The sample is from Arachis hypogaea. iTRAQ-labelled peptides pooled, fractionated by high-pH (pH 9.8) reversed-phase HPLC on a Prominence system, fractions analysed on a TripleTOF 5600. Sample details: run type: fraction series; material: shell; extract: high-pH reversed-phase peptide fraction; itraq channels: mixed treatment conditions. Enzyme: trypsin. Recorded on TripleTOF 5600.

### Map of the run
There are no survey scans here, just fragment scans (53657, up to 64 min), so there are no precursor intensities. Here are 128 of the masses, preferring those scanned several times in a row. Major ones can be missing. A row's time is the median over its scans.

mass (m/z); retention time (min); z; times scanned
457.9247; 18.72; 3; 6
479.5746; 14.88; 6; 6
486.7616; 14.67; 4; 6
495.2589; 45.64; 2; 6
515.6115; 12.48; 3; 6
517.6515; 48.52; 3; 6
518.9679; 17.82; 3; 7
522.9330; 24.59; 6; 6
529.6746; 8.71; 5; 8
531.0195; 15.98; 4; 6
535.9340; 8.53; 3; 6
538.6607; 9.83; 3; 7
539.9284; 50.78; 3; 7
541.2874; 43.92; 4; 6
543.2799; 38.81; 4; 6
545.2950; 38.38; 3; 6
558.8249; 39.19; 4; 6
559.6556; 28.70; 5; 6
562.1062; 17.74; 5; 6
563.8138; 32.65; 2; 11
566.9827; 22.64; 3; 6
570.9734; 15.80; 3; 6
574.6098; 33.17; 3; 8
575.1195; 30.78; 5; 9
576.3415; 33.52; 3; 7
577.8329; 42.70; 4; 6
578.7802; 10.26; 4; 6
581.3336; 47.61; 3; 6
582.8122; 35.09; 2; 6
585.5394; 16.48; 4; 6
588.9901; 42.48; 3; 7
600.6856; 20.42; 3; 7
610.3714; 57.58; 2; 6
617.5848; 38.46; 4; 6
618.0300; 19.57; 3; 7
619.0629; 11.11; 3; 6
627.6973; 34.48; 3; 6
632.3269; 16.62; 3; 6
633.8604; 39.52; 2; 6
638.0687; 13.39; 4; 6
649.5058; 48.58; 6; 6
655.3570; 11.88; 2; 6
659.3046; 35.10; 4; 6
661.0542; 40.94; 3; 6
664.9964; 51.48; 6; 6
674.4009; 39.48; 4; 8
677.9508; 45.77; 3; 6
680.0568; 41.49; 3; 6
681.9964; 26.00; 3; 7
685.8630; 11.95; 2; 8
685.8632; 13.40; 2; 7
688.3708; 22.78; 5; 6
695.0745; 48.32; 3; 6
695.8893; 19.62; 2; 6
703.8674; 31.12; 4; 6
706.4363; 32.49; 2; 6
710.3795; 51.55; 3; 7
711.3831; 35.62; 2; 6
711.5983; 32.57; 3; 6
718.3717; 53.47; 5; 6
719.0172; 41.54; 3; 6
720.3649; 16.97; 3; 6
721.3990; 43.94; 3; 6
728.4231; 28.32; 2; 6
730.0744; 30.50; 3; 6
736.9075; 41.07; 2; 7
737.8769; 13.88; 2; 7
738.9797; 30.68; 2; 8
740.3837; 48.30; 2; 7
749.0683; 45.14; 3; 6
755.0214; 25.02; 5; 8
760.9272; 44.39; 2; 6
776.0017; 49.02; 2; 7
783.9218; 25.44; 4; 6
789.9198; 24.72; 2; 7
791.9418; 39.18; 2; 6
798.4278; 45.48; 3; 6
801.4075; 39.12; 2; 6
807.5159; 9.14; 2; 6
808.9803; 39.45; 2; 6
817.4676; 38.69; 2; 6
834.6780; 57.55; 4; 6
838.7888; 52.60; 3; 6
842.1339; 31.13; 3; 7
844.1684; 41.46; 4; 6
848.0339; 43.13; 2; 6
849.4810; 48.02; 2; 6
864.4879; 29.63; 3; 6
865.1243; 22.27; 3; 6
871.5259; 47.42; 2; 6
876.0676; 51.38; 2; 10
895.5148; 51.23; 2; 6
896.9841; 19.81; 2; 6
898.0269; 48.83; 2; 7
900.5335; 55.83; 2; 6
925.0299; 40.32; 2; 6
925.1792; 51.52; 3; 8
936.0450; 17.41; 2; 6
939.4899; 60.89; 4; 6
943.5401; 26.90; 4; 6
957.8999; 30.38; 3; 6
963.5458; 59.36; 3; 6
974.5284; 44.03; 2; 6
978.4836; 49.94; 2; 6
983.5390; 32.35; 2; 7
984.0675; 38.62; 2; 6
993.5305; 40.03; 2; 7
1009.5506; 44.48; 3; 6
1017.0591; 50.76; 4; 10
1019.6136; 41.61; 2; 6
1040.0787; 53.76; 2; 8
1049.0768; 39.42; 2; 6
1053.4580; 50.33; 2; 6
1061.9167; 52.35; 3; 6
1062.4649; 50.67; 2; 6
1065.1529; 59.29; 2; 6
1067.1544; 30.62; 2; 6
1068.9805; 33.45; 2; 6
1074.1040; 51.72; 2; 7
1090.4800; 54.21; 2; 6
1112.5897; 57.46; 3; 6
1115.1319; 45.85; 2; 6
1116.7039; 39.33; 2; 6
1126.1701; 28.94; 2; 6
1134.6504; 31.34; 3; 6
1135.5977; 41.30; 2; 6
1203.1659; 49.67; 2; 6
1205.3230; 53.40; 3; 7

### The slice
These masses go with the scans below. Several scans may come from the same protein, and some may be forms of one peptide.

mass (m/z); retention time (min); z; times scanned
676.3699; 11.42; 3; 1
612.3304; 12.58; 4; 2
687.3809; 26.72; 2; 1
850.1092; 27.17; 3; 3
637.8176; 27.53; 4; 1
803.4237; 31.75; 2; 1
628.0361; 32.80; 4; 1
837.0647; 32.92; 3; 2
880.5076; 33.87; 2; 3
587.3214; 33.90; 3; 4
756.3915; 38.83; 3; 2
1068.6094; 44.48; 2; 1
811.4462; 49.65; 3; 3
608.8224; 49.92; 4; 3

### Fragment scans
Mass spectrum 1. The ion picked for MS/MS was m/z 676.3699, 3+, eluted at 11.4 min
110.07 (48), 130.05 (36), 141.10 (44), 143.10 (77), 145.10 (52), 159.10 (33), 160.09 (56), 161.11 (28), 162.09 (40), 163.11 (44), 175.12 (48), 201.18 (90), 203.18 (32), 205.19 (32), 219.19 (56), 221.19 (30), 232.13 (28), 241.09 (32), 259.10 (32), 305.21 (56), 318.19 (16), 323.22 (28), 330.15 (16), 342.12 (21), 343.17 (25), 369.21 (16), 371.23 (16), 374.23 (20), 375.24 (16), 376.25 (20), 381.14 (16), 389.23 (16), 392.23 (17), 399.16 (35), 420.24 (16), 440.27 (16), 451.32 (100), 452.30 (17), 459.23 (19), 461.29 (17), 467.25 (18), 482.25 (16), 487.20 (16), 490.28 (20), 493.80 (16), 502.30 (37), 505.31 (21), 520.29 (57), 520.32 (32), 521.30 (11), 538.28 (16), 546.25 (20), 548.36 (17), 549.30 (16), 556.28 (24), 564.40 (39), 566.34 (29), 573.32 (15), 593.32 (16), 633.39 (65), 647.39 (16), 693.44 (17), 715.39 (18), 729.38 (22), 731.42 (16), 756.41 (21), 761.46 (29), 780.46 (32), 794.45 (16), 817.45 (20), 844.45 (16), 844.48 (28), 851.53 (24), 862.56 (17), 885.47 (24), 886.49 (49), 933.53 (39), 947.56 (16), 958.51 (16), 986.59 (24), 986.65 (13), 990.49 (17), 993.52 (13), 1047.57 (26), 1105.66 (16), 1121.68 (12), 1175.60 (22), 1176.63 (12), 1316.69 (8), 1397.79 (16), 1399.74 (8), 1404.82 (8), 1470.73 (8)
Best hit: (+304.21)-SQLQTANEASEIK(+304.21) (prob. 0.99)
Fragment annotation: y1 451.32, b3 633.39, tag ion 305.21, y2 564.40, b6 933.53, b2-H2O 502.30, y4 780.46, b5-H2O 844.48, b7 1047.57, y5 851.53, y3 693.44, b8 1176.63, b10-H2O 1316.69

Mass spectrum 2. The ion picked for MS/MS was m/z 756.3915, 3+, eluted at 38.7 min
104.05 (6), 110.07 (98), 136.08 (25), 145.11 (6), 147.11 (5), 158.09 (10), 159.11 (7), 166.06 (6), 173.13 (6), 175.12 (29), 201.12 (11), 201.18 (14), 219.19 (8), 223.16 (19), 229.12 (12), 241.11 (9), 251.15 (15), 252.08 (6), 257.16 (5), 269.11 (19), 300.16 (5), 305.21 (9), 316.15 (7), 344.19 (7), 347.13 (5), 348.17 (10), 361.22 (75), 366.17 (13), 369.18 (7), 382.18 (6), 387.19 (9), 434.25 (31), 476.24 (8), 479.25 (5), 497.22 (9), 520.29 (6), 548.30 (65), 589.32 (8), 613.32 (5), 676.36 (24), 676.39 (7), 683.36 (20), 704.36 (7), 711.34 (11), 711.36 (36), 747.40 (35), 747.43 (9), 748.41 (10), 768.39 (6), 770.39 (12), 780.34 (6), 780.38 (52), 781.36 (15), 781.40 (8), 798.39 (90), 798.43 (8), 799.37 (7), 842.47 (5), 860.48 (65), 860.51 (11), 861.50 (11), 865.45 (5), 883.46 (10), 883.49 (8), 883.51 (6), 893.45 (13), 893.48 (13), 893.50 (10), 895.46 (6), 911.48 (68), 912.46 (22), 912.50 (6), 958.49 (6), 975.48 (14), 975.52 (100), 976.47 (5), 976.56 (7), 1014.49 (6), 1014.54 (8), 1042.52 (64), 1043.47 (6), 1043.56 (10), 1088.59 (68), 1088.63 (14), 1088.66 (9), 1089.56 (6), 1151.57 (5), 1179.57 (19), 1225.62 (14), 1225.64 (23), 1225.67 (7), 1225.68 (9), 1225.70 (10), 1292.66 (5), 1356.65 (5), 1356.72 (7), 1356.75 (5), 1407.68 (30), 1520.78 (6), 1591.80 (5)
Best hit: (+304.21)-ENYSIMHLDLASLDSVR (prob. 0.99)
Fragment annotation: y9 975.52, immonium H 110.07, b4 798.39, y3 361.22, y10 1088.59, b5 911.48, b2 548.30, y8 860.48, b6 1042.52, b4-H2O 780.38, b3 711.36, y7 747.40, b1 434.25, b9 1407.68, y1 175.12, immonium Y 136.08, y6 676.36, y11 1225.64, a3 683.36, internal MH 269.11, b7 1179.57, internal HL-CO 223.16, b4-NH3 781.36, internal HL 251.15, internal HLD 366.17, b5-H2O 893.48, y14-NH3 2+ 770.39, internal SI 201.12, y1-NH3 158.09, internal MHLD 497.22, internal MH-CO 241.11, internal DLAS 387.19, y5 589.32, y4 476.24, y3-NH3 344.19, internal SLD 316.15, y9-NH3 958.49, a2 520.29, immonium M 104.05, b10 1520.78, internal SI-CO 173.13, y2-NH3 257.16, y9-H2O 2+ 479.25, b8 1292.66, b11 1591.80, y8-H2O 842.47

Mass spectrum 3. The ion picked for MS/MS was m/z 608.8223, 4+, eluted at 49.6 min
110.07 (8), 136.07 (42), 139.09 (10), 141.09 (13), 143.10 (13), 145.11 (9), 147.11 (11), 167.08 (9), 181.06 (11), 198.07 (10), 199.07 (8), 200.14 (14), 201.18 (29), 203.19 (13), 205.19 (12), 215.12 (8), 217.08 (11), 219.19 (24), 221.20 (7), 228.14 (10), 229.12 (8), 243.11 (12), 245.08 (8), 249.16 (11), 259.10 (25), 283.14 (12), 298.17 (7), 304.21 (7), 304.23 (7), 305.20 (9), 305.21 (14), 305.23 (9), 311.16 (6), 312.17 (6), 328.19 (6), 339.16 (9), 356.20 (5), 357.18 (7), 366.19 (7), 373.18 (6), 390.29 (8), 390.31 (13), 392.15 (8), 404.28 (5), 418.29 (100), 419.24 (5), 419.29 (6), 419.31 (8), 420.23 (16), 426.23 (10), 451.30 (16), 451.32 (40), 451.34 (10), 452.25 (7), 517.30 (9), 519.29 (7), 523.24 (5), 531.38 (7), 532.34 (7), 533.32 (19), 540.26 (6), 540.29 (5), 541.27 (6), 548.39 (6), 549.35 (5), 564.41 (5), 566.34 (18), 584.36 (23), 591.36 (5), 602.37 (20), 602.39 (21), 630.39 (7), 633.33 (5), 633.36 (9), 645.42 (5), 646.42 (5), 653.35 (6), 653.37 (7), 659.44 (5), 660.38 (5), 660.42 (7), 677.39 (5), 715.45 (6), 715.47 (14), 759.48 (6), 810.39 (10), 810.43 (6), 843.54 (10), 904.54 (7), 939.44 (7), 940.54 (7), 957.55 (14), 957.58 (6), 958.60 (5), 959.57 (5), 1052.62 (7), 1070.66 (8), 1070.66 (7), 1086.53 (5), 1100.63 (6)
Best hit: (+304.21)-LPSIQNIIYFEDEDK(+304.21) (prob. 0.99)
Fragment annotation: b1 418.29, immonium Y 136.07, y1 451.32, b3-H2O 584.36, b3 602.39, y2 566.34, tag ion 305.21, b4 715.47, a1 390.31, b5 843.54, internal FED 392.15, b7 1070.66, y5 939.44, b6-NH3 940.54, b7-H2O 1052.62, b6 957.58, y4 810.43, y6 1086.53, y3-H2O 677.39

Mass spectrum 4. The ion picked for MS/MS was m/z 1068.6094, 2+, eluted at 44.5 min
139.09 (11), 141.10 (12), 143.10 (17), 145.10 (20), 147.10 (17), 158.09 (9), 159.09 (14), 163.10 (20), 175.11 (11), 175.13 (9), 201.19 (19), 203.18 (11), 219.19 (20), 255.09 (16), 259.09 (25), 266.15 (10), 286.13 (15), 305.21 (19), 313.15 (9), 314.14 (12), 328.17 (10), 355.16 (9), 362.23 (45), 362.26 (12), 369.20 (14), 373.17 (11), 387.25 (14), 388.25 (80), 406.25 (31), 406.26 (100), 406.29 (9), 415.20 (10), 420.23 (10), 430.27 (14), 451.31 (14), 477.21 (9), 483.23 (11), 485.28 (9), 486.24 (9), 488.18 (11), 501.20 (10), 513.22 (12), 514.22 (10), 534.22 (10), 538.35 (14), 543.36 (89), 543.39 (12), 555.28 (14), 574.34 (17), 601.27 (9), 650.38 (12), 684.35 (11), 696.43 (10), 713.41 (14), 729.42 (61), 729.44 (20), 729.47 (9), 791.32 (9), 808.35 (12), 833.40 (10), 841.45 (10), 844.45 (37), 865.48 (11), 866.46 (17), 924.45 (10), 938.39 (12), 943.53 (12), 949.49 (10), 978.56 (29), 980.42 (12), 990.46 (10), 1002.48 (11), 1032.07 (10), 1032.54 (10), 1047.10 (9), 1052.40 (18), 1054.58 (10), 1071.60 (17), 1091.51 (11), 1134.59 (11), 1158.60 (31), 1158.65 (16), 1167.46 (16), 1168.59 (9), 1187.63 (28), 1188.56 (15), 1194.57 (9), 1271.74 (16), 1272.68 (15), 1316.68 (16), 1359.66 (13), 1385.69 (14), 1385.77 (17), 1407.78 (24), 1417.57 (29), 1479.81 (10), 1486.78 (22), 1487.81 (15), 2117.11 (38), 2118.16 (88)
Best hit: (+304.21)-TPFTNLSQVDADLALAR (prob. 0.99)
Fragment annotation: b1 406.26, y5 543.36, y7 729.42, y8 844.45, y11 1158.60, b6 978.56, y14 1486.78, tag ion 305.21, y10 1071.60, y4 430.27, y9 943.53, b3 650.38, b5 865.48

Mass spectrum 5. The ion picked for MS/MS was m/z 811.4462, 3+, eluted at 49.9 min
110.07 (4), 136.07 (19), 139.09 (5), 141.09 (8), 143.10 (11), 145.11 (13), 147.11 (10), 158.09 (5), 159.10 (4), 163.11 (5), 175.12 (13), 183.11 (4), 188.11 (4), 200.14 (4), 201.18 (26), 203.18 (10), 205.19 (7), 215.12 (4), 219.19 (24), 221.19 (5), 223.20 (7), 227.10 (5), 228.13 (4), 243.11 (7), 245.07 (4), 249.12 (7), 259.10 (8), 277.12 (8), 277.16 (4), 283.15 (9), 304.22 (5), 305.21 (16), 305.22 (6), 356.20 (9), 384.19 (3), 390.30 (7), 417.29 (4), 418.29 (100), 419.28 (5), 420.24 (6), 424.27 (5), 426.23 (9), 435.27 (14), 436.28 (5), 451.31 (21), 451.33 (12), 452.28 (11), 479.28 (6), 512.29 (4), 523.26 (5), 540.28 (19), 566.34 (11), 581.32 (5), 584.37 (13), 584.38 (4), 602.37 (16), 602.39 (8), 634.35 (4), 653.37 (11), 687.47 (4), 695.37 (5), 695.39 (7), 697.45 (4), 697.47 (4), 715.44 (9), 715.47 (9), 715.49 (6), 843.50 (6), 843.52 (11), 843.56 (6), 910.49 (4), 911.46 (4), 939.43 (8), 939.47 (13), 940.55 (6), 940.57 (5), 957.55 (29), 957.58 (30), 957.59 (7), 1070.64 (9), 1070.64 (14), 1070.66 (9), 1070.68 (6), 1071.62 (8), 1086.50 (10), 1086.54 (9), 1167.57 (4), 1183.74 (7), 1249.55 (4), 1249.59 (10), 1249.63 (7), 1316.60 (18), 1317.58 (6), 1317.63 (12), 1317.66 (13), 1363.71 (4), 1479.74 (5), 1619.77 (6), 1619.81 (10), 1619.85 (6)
The same neutral mass as scan 3, in a different charge state and at about the same time. Shared peaks include scan 3's b3, b4, b5, b6, b7, y1, y2 and y6.
Best hit: (+304.21)-LPSIQNIIYFEDEDK(+304.21) (prob. 0.99)
Fragment annotation: b1 418.29, b6 957.58, immonium Y 136.07, internal PSIQN 540.28, b3 602.37, tag ion 305.21, b7 1070.64, b3-H2O 584.37, y5 939.47, y1 451.33, b5 843.52, internal PSIQNI 653.37, y2 566.34, y7 1249.59, b4 715.47, y6 1086.54, internal PSIQ 426.23, b8 1183.74, a1 390.30, y3 695.39, b6-NH3 940.55, b4-H2O 697.45, a4 687.47

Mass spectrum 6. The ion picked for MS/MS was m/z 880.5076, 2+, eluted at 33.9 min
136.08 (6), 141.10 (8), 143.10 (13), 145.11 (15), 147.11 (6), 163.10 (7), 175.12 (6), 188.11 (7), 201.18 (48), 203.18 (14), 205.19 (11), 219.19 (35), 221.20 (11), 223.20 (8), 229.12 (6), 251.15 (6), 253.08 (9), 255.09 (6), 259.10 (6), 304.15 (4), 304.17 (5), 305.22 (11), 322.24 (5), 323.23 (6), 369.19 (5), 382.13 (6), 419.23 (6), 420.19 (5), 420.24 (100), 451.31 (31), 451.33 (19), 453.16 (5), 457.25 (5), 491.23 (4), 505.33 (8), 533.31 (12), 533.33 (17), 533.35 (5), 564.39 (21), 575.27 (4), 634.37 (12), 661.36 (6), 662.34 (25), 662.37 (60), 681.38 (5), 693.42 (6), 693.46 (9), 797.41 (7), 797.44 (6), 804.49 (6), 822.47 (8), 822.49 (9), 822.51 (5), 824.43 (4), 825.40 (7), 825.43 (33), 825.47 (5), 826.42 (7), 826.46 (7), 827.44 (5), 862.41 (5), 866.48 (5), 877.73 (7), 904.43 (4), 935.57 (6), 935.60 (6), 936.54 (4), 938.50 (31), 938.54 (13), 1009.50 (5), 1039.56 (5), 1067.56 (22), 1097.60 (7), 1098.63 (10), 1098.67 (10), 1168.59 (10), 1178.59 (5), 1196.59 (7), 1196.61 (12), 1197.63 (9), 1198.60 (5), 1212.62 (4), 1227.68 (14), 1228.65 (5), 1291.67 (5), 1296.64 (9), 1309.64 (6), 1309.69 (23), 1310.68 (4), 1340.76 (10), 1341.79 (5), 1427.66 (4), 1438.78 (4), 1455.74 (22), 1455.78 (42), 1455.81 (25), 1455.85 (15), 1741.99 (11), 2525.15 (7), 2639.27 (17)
Best hit: (+304.21)-DLEYIEELK(+304.21) (prob. 0.99)
Fragment annotation: b1 420.24, b3 662.37, b4 825.43, y1 451.31, b5 938.50, b8 1309.69, b6 1067.56, y2 564.39, b2 533.33, y7 1227.68, a3 634.37, tag ion 305.22, y8 1340.76, y6 1098.63, y3 693.46, y4 822.49, a2 505.33, b7 1196.59, y4-H2O 804.49, y5 935.57, immonium Y 136.08, a6 1039.56, b7-H2O 1178.59, b8-H2O 1291.67

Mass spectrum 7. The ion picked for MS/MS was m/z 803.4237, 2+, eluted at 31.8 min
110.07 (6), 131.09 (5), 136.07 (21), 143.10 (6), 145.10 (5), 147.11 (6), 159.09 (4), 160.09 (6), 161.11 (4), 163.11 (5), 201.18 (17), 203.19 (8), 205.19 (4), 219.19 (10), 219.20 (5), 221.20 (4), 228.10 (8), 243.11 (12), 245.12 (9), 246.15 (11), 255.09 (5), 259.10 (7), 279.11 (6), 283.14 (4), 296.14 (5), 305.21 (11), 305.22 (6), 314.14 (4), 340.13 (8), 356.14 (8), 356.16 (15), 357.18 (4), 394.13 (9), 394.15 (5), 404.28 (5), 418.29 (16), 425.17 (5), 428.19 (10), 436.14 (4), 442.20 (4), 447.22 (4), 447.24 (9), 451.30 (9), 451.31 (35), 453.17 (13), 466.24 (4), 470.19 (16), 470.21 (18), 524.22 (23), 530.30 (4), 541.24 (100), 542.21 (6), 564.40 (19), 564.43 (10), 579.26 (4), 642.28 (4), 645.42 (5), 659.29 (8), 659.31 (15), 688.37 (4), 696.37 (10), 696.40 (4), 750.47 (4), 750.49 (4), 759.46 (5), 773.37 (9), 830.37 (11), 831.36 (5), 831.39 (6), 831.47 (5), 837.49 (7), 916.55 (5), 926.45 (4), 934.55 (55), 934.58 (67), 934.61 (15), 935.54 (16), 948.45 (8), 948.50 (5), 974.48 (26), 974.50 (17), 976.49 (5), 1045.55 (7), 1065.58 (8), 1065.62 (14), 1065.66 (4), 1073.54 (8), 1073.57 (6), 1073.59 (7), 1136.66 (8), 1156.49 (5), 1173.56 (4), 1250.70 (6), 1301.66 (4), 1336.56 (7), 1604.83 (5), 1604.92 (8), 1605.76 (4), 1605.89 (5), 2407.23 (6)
Best hit: (+42.01)-ANQNAMPSWLK(+304.21) (prob. 0.99)
Fragment annotation: b5 541.24, y5 934.55, y1 451.31, b5-NH3 524.22, y2 564.40, b4 470.19, b3 356.16, y6 1065.62, b4-NH3 453.17, internal NQNA 428.19, b2 228.10, y7 1136.66, y8 1250.70, y5-H2O 916.55, y3 750.49

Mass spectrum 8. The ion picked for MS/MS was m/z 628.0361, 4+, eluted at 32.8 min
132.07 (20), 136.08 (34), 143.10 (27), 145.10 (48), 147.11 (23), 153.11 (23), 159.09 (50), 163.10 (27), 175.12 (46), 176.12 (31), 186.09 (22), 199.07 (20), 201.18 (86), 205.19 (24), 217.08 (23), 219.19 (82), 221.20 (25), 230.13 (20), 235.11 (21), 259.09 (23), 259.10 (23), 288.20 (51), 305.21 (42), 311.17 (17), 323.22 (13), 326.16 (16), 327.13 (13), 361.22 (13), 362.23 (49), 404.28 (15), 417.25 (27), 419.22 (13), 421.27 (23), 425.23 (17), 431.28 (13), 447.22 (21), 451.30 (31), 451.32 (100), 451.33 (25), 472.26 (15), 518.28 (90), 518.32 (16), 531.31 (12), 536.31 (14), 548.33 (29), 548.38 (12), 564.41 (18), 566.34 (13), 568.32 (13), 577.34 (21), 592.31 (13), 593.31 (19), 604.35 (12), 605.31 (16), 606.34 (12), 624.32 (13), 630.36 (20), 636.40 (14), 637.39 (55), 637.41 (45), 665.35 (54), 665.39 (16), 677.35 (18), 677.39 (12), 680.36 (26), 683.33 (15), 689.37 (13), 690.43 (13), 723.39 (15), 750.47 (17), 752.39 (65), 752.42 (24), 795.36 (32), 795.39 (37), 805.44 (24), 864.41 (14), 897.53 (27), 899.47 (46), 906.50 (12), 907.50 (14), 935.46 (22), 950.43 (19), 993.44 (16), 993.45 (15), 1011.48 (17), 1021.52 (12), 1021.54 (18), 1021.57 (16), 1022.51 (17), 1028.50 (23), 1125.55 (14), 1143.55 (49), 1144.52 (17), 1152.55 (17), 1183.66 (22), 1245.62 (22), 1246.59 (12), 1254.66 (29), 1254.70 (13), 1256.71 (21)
Best hit: (+304.21)-GSSSGDSEQNIDEFSFTELR (prob. 0.99)
Fragment annotation: y4 518.28, y6 752.39, y5 665.35, y2 288.20, b1 362.23, y9 1143.55, y1 175.12, y7 899.47, tag ion 305.21, b6 795.39, b5 680.36, y8 1028.50, a2 421.27, y8-NH3 1011.48, b4-H2O 605.31, b8-H2O 993.44, b7-H2O 864.41

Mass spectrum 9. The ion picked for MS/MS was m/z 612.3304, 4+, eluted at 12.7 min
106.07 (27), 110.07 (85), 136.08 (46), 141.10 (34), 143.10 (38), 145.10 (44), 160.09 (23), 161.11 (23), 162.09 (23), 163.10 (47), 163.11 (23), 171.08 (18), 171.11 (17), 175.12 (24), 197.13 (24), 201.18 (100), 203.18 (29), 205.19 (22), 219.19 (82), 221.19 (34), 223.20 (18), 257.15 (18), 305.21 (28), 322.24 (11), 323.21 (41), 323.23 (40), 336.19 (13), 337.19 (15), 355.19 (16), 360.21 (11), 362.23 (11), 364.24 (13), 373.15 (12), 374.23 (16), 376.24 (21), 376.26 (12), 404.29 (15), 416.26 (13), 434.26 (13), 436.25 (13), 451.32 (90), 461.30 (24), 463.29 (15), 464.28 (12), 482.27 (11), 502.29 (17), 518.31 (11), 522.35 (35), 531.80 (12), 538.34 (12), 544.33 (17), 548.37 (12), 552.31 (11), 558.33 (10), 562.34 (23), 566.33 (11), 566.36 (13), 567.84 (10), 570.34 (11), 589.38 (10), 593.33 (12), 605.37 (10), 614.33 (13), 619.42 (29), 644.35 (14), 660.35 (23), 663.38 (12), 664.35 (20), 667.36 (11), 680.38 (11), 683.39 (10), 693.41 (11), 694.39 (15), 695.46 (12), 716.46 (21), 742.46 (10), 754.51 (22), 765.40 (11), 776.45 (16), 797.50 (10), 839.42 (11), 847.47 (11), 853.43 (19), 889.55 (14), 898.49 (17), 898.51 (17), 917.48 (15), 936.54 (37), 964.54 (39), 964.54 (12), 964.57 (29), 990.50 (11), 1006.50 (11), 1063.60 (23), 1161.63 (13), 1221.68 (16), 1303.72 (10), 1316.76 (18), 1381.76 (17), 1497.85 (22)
Best hit: no reliable match

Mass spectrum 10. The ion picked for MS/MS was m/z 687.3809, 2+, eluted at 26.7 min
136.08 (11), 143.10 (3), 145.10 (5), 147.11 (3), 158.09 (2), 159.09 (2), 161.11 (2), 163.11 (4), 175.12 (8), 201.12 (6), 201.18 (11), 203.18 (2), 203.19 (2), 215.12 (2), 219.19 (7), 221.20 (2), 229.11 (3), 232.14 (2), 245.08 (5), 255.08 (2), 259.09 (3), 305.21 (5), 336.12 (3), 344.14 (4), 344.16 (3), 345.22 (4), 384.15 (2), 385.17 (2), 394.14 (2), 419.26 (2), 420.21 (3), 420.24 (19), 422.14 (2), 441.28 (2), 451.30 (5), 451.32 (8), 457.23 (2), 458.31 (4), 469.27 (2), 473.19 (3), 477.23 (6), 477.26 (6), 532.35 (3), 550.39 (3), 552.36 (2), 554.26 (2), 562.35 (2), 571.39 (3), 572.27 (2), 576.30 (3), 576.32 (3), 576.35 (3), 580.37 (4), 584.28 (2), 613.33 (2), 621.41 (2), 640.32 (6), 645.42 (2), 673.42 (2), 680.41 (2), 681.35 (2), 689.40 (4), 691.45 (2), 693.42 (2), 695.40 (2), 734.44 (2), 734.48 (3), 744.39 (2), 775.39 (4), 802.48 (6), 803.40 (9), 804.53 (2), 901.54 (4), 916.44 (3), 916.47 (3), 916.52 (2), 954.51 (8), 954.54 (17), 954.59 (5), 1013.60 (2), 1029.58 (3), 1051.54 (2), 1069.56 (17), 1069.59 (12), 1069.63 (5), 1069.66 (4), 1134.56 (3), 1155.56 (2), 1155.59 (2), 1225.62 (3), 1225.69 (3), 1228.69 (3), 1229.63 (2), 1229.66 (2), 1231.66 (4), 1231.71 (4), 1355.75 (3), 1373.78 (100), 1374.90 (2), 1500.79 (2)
Best hit: (+304.21)-DGYYIILGR (prob. 0.99)
Fragment annotation: prec 1373.78, b1 420.24, y8 954.54, immonium Y 136.08, b4 803.40, y1 175.12, b2 477.26, b3 640.32, y3 345.22, y4 458.31, a4 775.39, y5 571.39, b5 916.47, y6 734.44, y4-NH3 441.28, y1-NH3 158.09, y2-NH3 215.12, y2 232.14

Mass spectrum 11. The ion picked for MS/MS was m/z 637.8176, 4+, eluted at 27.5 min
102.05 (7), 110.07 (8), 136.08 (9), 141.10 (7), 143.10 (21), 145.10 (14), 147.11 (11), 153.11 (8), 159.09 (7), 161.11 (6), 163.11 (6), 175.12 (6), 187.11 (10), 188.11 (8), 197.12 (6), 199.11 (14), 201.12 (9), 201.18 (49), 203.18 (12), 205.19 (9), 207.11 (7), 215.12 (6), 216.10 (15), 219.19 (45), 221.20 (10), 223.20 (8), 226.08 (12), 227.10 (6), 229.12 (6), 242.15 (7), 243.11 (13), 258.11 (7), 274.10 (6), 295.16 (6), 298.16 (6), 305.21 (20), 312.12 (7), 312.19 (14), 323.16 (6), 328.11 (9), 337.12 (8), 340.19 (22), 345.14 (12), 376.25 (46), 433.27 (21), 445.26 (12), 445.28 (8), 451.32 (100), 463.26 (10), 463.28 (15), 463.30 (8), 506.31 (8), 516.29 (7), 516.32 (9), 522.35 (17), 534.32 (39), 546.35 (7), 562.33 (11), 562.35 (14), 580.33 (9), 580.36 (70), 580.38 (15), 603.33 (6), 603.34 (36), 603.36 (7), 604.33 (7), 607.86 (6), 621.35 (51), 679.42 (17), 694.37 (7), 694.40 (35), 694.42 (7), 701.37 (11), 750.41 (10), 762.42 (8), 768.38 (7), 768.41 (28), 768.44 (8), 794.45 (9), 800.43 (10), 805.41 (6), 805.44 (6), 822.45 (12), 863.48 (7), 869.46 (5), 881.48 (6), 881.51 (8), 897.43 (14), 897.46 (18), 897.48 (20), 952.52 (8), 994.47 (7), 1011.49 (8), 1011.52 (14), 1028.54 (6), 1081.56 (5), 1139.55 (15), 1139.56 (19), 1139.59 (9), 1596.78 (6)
Best hit: (+304.21)-ASASFENQLSQEASDVEK(+304.21) (prob. 0.99)
Fragment annotation: y1 451.32, y2 580.36, b4 621.35, b1 376.25, b3 534.32, b4-H2O 603.34, b5 768.41, tag ion 305.21, b8 1139.56, b6 897.46, y3 679.42, b2 463.28, y2-H2O 562.35, b2-H2O 445.26, internal SQE 345.14, b5-H2O 750.41, y4 794.45, y6 952.52, y5-H2O 863.48, immonium E 102.05, b7-NH3 994.47, b12 1596.78, internal ASD 274.10, y5 881.48, y7 1081.56, a6 869.46

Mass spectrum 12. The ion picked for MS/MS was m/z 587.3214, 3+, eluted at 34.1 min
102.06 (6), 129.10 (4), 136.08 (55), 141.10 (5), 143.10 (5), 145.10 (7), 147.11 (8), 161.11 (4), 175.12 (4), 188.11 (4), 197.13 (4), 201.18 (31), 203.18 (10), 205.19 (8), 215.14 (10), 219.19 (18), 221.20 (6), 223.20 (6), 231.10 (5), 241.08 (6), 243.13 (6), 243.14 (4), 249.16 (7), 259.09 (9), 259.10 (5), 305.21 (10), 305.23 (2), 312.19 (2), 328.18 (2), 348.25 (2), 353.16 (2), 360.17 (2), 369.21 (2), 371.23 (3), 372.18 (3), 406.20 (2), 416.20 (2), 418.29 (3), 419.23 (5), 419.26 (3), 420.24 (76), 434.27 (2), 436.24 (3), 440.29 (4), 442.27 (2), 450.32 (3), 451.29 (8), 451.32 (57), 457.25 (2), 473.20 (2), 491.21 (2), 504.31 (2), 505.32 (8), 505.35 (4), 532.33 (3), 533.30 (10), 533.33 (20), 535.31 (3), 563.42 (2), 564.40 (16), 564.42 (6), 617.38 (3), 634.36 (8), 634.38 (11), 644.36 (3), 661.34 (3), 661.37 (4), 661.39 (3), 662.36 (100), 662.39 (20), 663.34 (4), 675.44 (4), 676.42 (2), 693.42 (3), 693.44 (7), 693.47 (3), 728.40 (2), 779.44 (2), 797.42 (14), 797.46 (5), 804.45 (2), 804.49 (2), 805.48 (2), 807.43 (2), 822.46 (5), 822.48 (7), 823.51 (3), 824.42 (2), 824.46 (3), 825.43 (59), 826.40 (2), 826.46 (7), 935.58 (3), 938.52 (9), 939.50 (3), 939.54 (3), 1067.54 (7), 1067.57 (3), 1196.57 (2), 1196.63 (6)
The same neutral mass as scan 6, in a different charge state and at about the same time. The peaks in common include scan 6's b4, b5, b6, y1, y2, y3, y4 and y5.
Best hit: (+304.21)-DLEYIEELK(+304.21) (prob. 0.99)
Fragment annotation: b3 662.36, b1 420.24, b4 825.43, y1 451.32, immonium Y 136.08, b2 533.33, y2 564.40, a3 634.38, tag ion 305.21, internal LE-CO 215.14, b5 938.52, internal EE 259.09, y3 693.44, y4 822.48, internal EE-H2O 241.08, immonium E 102.06, internal LE 243.13, internal EE-CO 231.10, y3-H2O 675.44, y5 935.58, b3-H2O 644.36, b6 1067.57, internal IEE 372.18, b4-H2O 807.43, y3-NH3 676.42, y4-H2O 804.49, internal LEY 406.20

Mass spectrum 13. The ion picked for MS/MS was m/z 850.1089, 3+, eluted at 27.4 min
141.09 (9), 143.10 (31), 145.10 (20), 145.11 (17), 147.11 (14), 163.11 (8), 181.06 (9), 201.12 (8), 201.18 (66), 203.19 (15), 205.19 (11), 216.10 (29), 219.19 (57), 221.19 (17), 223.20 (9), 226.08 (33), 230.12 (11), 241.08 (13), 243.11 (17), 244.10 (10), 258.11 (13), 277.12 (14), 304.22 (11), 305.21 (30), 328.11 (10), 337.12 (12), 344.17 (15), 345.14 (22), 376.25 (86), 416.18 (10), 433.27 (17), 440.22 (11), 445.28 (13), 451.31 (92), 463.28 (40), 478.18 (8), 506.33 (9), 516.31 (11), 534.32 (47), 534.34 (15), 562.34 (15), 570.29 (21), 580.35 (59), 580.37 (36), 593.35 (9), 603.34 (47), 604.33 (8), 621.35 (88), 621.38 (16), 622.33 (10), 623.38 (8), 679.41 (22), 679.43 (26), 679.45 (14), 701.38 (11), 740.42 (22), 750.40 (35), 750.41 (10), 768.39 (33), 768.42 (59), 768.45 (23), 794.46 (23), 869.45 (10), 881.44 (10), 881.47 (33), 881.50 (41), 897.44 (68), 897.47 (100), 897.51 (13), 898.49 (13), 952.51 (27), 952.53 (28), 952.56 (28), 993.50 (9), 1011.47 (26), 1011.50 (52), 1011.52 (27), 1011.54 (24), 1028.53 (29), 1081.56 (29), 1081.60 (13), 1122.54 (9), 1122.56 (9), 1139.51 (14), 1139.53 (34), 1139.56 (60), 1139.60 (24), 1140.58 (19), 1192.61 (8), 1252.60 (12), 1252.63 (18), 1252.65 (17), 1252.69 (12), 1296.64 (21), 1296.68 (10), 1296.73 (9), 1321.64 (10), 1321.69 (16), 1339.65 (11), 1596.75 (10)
The same neutral mass as scan 11, in a different charge state and at about the same time. The peaks in common include that scan's b12, y1, y2, y3, y4, y5, y6 and y7.
Best hit: (+304.21)-ASASFENQLSQEASDVEK(+304.21) (prob. 0.99)
Fragment annotation: b6 897.47, y1 451.31, b4 621.35, b1 376.25, b8 1139.56, y2 580.35, b5 768.42, b7 1011.50, b3 534.32, b4-H2O 603.34, y5 881.50, b2 463.28, tag ion 305.21, y7 1081.56, internal SQ 216.10, y6 952.53, y3 679.43, y4 794.46, internal SQE 345.14, a5 740.42, y9 1296.64, b9 1252.65, internal NQ 243.11, b10-H2O 1321.69, y2-H2O 562.34, internal FE 277.12, b2-H2O 445.28, b10 1339.65, b3-H2O 516.31, internal SQEA 416.18, b5-H2O 750.41, b12 1596.75, b8-NH3 1122.54, a3 506.33, a4 593.35, b7-H2O 993.50, internal LS 201.12, y8-NH3 1192.61

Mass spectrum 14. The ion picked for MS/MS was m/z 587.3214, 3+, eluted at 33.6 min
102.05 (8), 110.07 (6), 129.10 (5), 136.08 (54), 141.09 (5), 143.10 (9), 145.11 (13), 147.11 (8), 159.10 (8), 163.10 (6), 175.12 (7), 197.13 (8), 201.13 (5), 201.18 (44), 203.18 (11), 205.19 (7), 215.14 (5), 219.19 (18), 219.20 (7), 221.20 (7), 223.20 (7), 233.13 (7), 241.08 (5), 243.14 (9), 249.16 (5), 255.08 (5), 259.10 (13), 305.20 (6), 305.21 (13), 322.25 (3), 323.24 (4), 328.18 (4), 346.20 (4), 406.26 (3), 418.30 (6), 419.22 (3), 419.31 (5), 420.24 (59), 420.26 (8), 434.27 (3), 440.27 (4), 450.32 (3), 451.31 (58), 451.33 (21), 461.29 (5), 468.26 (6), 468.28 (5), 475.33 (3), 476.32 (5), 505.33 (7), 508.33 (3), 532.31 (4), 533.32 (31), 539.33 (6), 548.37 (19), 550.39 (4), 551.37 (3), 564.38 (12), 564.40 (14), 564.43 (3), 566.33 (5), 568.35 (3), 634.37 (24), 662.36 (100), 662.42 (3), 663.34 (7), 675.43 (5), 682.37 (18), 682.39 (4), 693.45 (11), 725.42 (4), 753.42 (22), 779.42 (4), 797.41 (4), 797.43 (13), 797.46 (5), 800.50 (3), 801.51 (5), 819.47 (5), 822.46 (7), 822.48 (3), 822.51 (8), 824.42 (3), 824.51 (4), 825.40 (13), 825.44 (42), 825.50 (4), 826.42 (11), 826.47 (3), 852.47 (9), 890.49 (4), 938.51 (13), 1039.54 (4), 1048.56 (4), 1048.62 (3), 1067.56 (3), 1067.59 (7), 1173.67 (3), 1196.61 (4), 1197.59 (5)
The same precursor as scan 12. The peaks in common include that scan's b3, b4, b5, b6, y1, y2, y3 and y4.
Best hit: (+304.21)-DLEYIEELK(+304.21) (prob. 0.99)
Fragment annotation: b3 662.36, b1 420.24, y1 451.31, immonium Y 136.08, b4 825.44, b2 533.32, a3 634.37, y2 564.40, a4 797.43, b5 938.51, tag ion 305.21, y3 693.45, immonium E 102.05, a2 505.33, y5 2+ 468.28, y3-H2O 675.43, b7 1196.61, y4 822.48, b6 1067.56

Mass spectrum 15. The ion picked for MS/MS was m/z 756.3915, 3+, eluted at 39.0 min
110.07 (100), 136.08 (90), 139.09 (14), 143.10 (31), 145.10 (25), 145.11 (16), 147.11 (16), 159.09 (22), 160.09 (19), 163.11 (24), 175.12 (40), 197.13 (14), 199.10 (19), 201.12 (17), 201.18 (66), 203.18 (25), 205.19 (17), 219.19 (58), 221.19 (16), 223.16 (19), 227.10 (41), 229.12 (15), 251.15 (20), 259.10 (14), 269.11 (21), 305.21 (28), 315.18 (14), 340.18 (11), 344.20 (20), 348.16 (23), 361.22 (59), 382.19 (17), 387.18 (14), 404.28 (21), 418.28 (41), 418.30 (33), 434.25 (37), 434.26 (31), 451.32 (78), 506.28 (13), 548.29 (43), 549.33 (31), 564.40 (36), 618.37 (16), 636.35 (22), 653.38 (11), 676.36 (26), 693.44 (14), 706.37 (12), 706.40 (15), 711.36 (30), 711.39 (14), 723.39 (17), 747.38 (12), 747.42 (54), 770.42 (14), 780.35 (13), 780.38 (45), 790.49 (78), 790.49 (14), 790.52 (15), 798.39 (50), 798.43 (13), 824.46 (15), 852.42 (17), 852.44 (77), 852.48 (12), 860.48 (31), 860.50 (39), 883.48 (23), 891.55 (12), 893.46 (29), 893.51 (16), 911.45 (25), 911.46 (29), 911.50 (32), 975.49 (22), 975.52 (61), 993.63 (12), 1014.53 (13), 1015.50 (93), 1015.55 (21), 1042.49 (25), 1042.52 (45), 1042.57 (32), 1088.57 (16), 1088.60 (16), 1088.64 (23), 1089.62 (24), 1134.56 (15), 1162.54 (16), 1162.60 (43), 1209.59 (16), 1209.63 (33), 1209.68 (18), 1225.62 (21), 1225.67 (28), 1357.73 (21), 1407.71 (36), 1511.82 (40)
The same precursor as scan 2 and at about the same time. Shared peaks include scan 2's b6, b9, y1, y3, y6, y8, y9 and y10.
Best hit: (+304.21)-ENYSIMHLDLASLDSVR (prob. 0.99)
Fragment annotation: immonium H 110.07, immonium Y 136.08, y9 975.52, y3 361.22, b4 798.39, b4-H2O 780.38, b6 1042.52, b2 548.29, y1 175.12, b9 1407.71, y8 860.48, b1 434.26, b3 711.36, b5-H2O 893.46, b5 911.46, tag ion 305.21, y11 1225.67, y6 676.36, y3-NH3 344.20, internal IMH 382.19, b7-NH3 1162.54, y10 1088.60, a6 1014.53

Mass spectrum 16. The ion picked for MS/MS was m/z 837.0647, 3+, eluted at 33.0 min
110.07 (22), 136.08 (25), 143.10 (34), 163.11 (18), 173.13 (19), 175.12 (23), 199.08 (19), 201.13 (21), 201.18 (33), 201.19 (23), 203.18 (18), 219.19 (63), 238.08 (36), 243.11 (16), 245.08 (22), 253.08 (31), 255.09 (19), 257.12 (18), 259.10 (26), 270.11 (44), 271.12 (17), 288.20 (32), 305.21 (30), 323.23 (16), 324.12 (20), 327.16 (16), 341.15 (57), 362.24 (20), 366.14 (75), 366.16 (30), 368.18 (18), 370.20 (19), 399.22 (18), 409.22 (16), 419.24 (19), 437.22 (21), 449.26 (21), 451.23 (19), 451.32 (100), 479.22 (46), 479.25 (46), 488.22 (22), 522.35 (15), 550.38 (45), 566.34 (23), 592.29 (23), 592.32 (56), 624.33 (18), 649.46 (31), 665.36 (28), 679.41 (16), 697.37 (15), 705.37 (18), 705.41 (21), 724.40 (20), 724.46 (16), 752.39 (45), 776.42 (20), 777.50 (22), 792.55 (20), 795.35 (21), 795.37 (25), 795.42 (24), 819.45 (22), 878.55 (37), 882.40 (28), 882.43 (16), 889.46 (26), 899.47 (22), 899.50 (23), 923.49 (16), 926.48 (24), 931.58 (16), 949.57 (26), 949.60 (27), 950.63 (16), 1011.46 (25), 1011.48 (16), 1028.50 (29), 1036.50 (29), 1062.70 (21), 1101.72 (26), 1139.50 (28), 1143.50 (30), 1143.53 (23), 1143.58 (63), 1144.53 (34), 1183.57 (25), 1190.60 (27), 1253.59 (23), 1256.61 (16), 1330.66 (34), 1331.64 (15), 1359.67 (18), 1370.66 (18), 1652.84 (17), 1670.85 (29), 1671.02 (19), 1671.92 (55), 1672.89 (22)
Same neutral mass as scan 8, at another charge and at about the same time. The peaks in common include scan 8's b6, y1, y2, y5, y6, y7, y8 and y9.
Best hit: (+304.21)-GSSSGDSEQNIDEFSFTELR (prob. 0.99)
Fragment annotation: y6 752.39, y2 288.20, tag ion 305.21, y8 1028.50, y5 665.36, b7 882.40, b9 1139.50, b6 795.37, b8 1011.46, y1 175.12, y9 1143.53, y7 899.47, b2 449.26, b1 362.24, y6-NH3 2+ 368.18, y11 1370.66, y7-NH3 882.43, y8-NH3 1011.48, y10 1256.61

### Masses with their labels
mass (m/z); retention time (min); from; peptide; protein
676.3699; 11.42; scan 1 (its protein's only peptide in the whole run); (+304.21)-SQLQTANEASEIK(+304.21); Protein CASP (A0A444Z087) (rests on one peptide)
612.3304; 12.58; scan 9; unknown; -
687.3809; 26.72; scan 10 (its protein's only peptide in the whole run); (+304.21)-DGYYIILGR; Protein PHOTOPERIOD-INDEPENDENT EARLY FLOWERING (A0A445BQ23) (rests on one peptide)
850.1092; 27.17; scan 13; (+304.21)-ASASFENQLSQEASDVEK(+304.21); NADPH-protochlorophyllide oxidoreductase (A0A445BZ81)
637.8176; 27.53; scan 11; (+304.21)-ASASFENQLSQEASDVEK(+304.21); NADPH-protochlorophyllide oxidoreductase (A0A445BZ81)
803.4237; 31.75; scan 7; (+42.01)-ANQNAMPSWLK(+304.21); AMP-dependent synthetase/ligase domain-containing protein (A0A445BMM9)
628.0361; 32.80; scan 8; (+304.21)-GSSSGDSEQNIDEFSFTELR; FAD-binding PCMH-type domain-containing protein (A0A445EDF0)
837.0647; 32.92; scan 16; (+304.21)-GSSSGDSEQNIDEFSFTELR; FAD-binding PCMH-type domain-containing protein (A0A445EDF0)
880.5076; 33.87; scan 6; (+304.21)-DLEYIEELK(+304.21); FAD-binding PCMH-type domain-containing protein (A0A445EDF0)
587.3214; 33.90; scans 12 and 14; (+304.21)-DLEYIEELK(+304.21); FAD-binding PCMH-type domain-containing protein (A0A445EDF0)
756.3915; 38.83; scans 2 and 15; (+304.21)-ENYSIMHLDLASLDSVR; NADPH-protochlorophyllide oxidoreductase (A0A445BZ81)
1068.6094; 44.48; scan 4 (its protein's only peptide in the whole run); (+304.21)-TPFTNLSQVDADLALAR; E3 ubiquitin ligase BIG BROTHER-related (A0A6B9VE88) (rests on one peptide)
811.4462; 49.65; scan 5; (+304.21)-LPSIQNIIYFEDEDK(+304.21); AMP-dependent synthetase/ligase domain-containing protein (A0A445BMM9)
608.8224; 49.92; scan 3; (+304.21)-LPSIQNIIYFEDEDK(+304.21); AMP-dependent synthetase/ligase domain-containing protein (A0A445BMM9)

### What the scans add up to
- Scans 2, 11, 13 and 15: 2 peptides of NADPH-protochlorophyllide oxidoreductase (Ahy_A08g040226, A0A445BZ81). These scans cover residues 136-152 and 367-384 of its 399 residues.
- Scans 3, 5 and 7: 2 peptides of AMP-dependent synthetase/ligase domain-containing protein (Ahy_A09g045562, A0A445BMM9). These scans cover residues 2-12 and 229-243 of its 736 residues.
- Scans 6, 8, 12, 14 and 16: 2 peptides of FAD-binding PCMH-type domain-containing protein (Ahy_A02g007784, A0A445EDF0). These scans cover residues 368-387 and 454-462 of its 862 residues.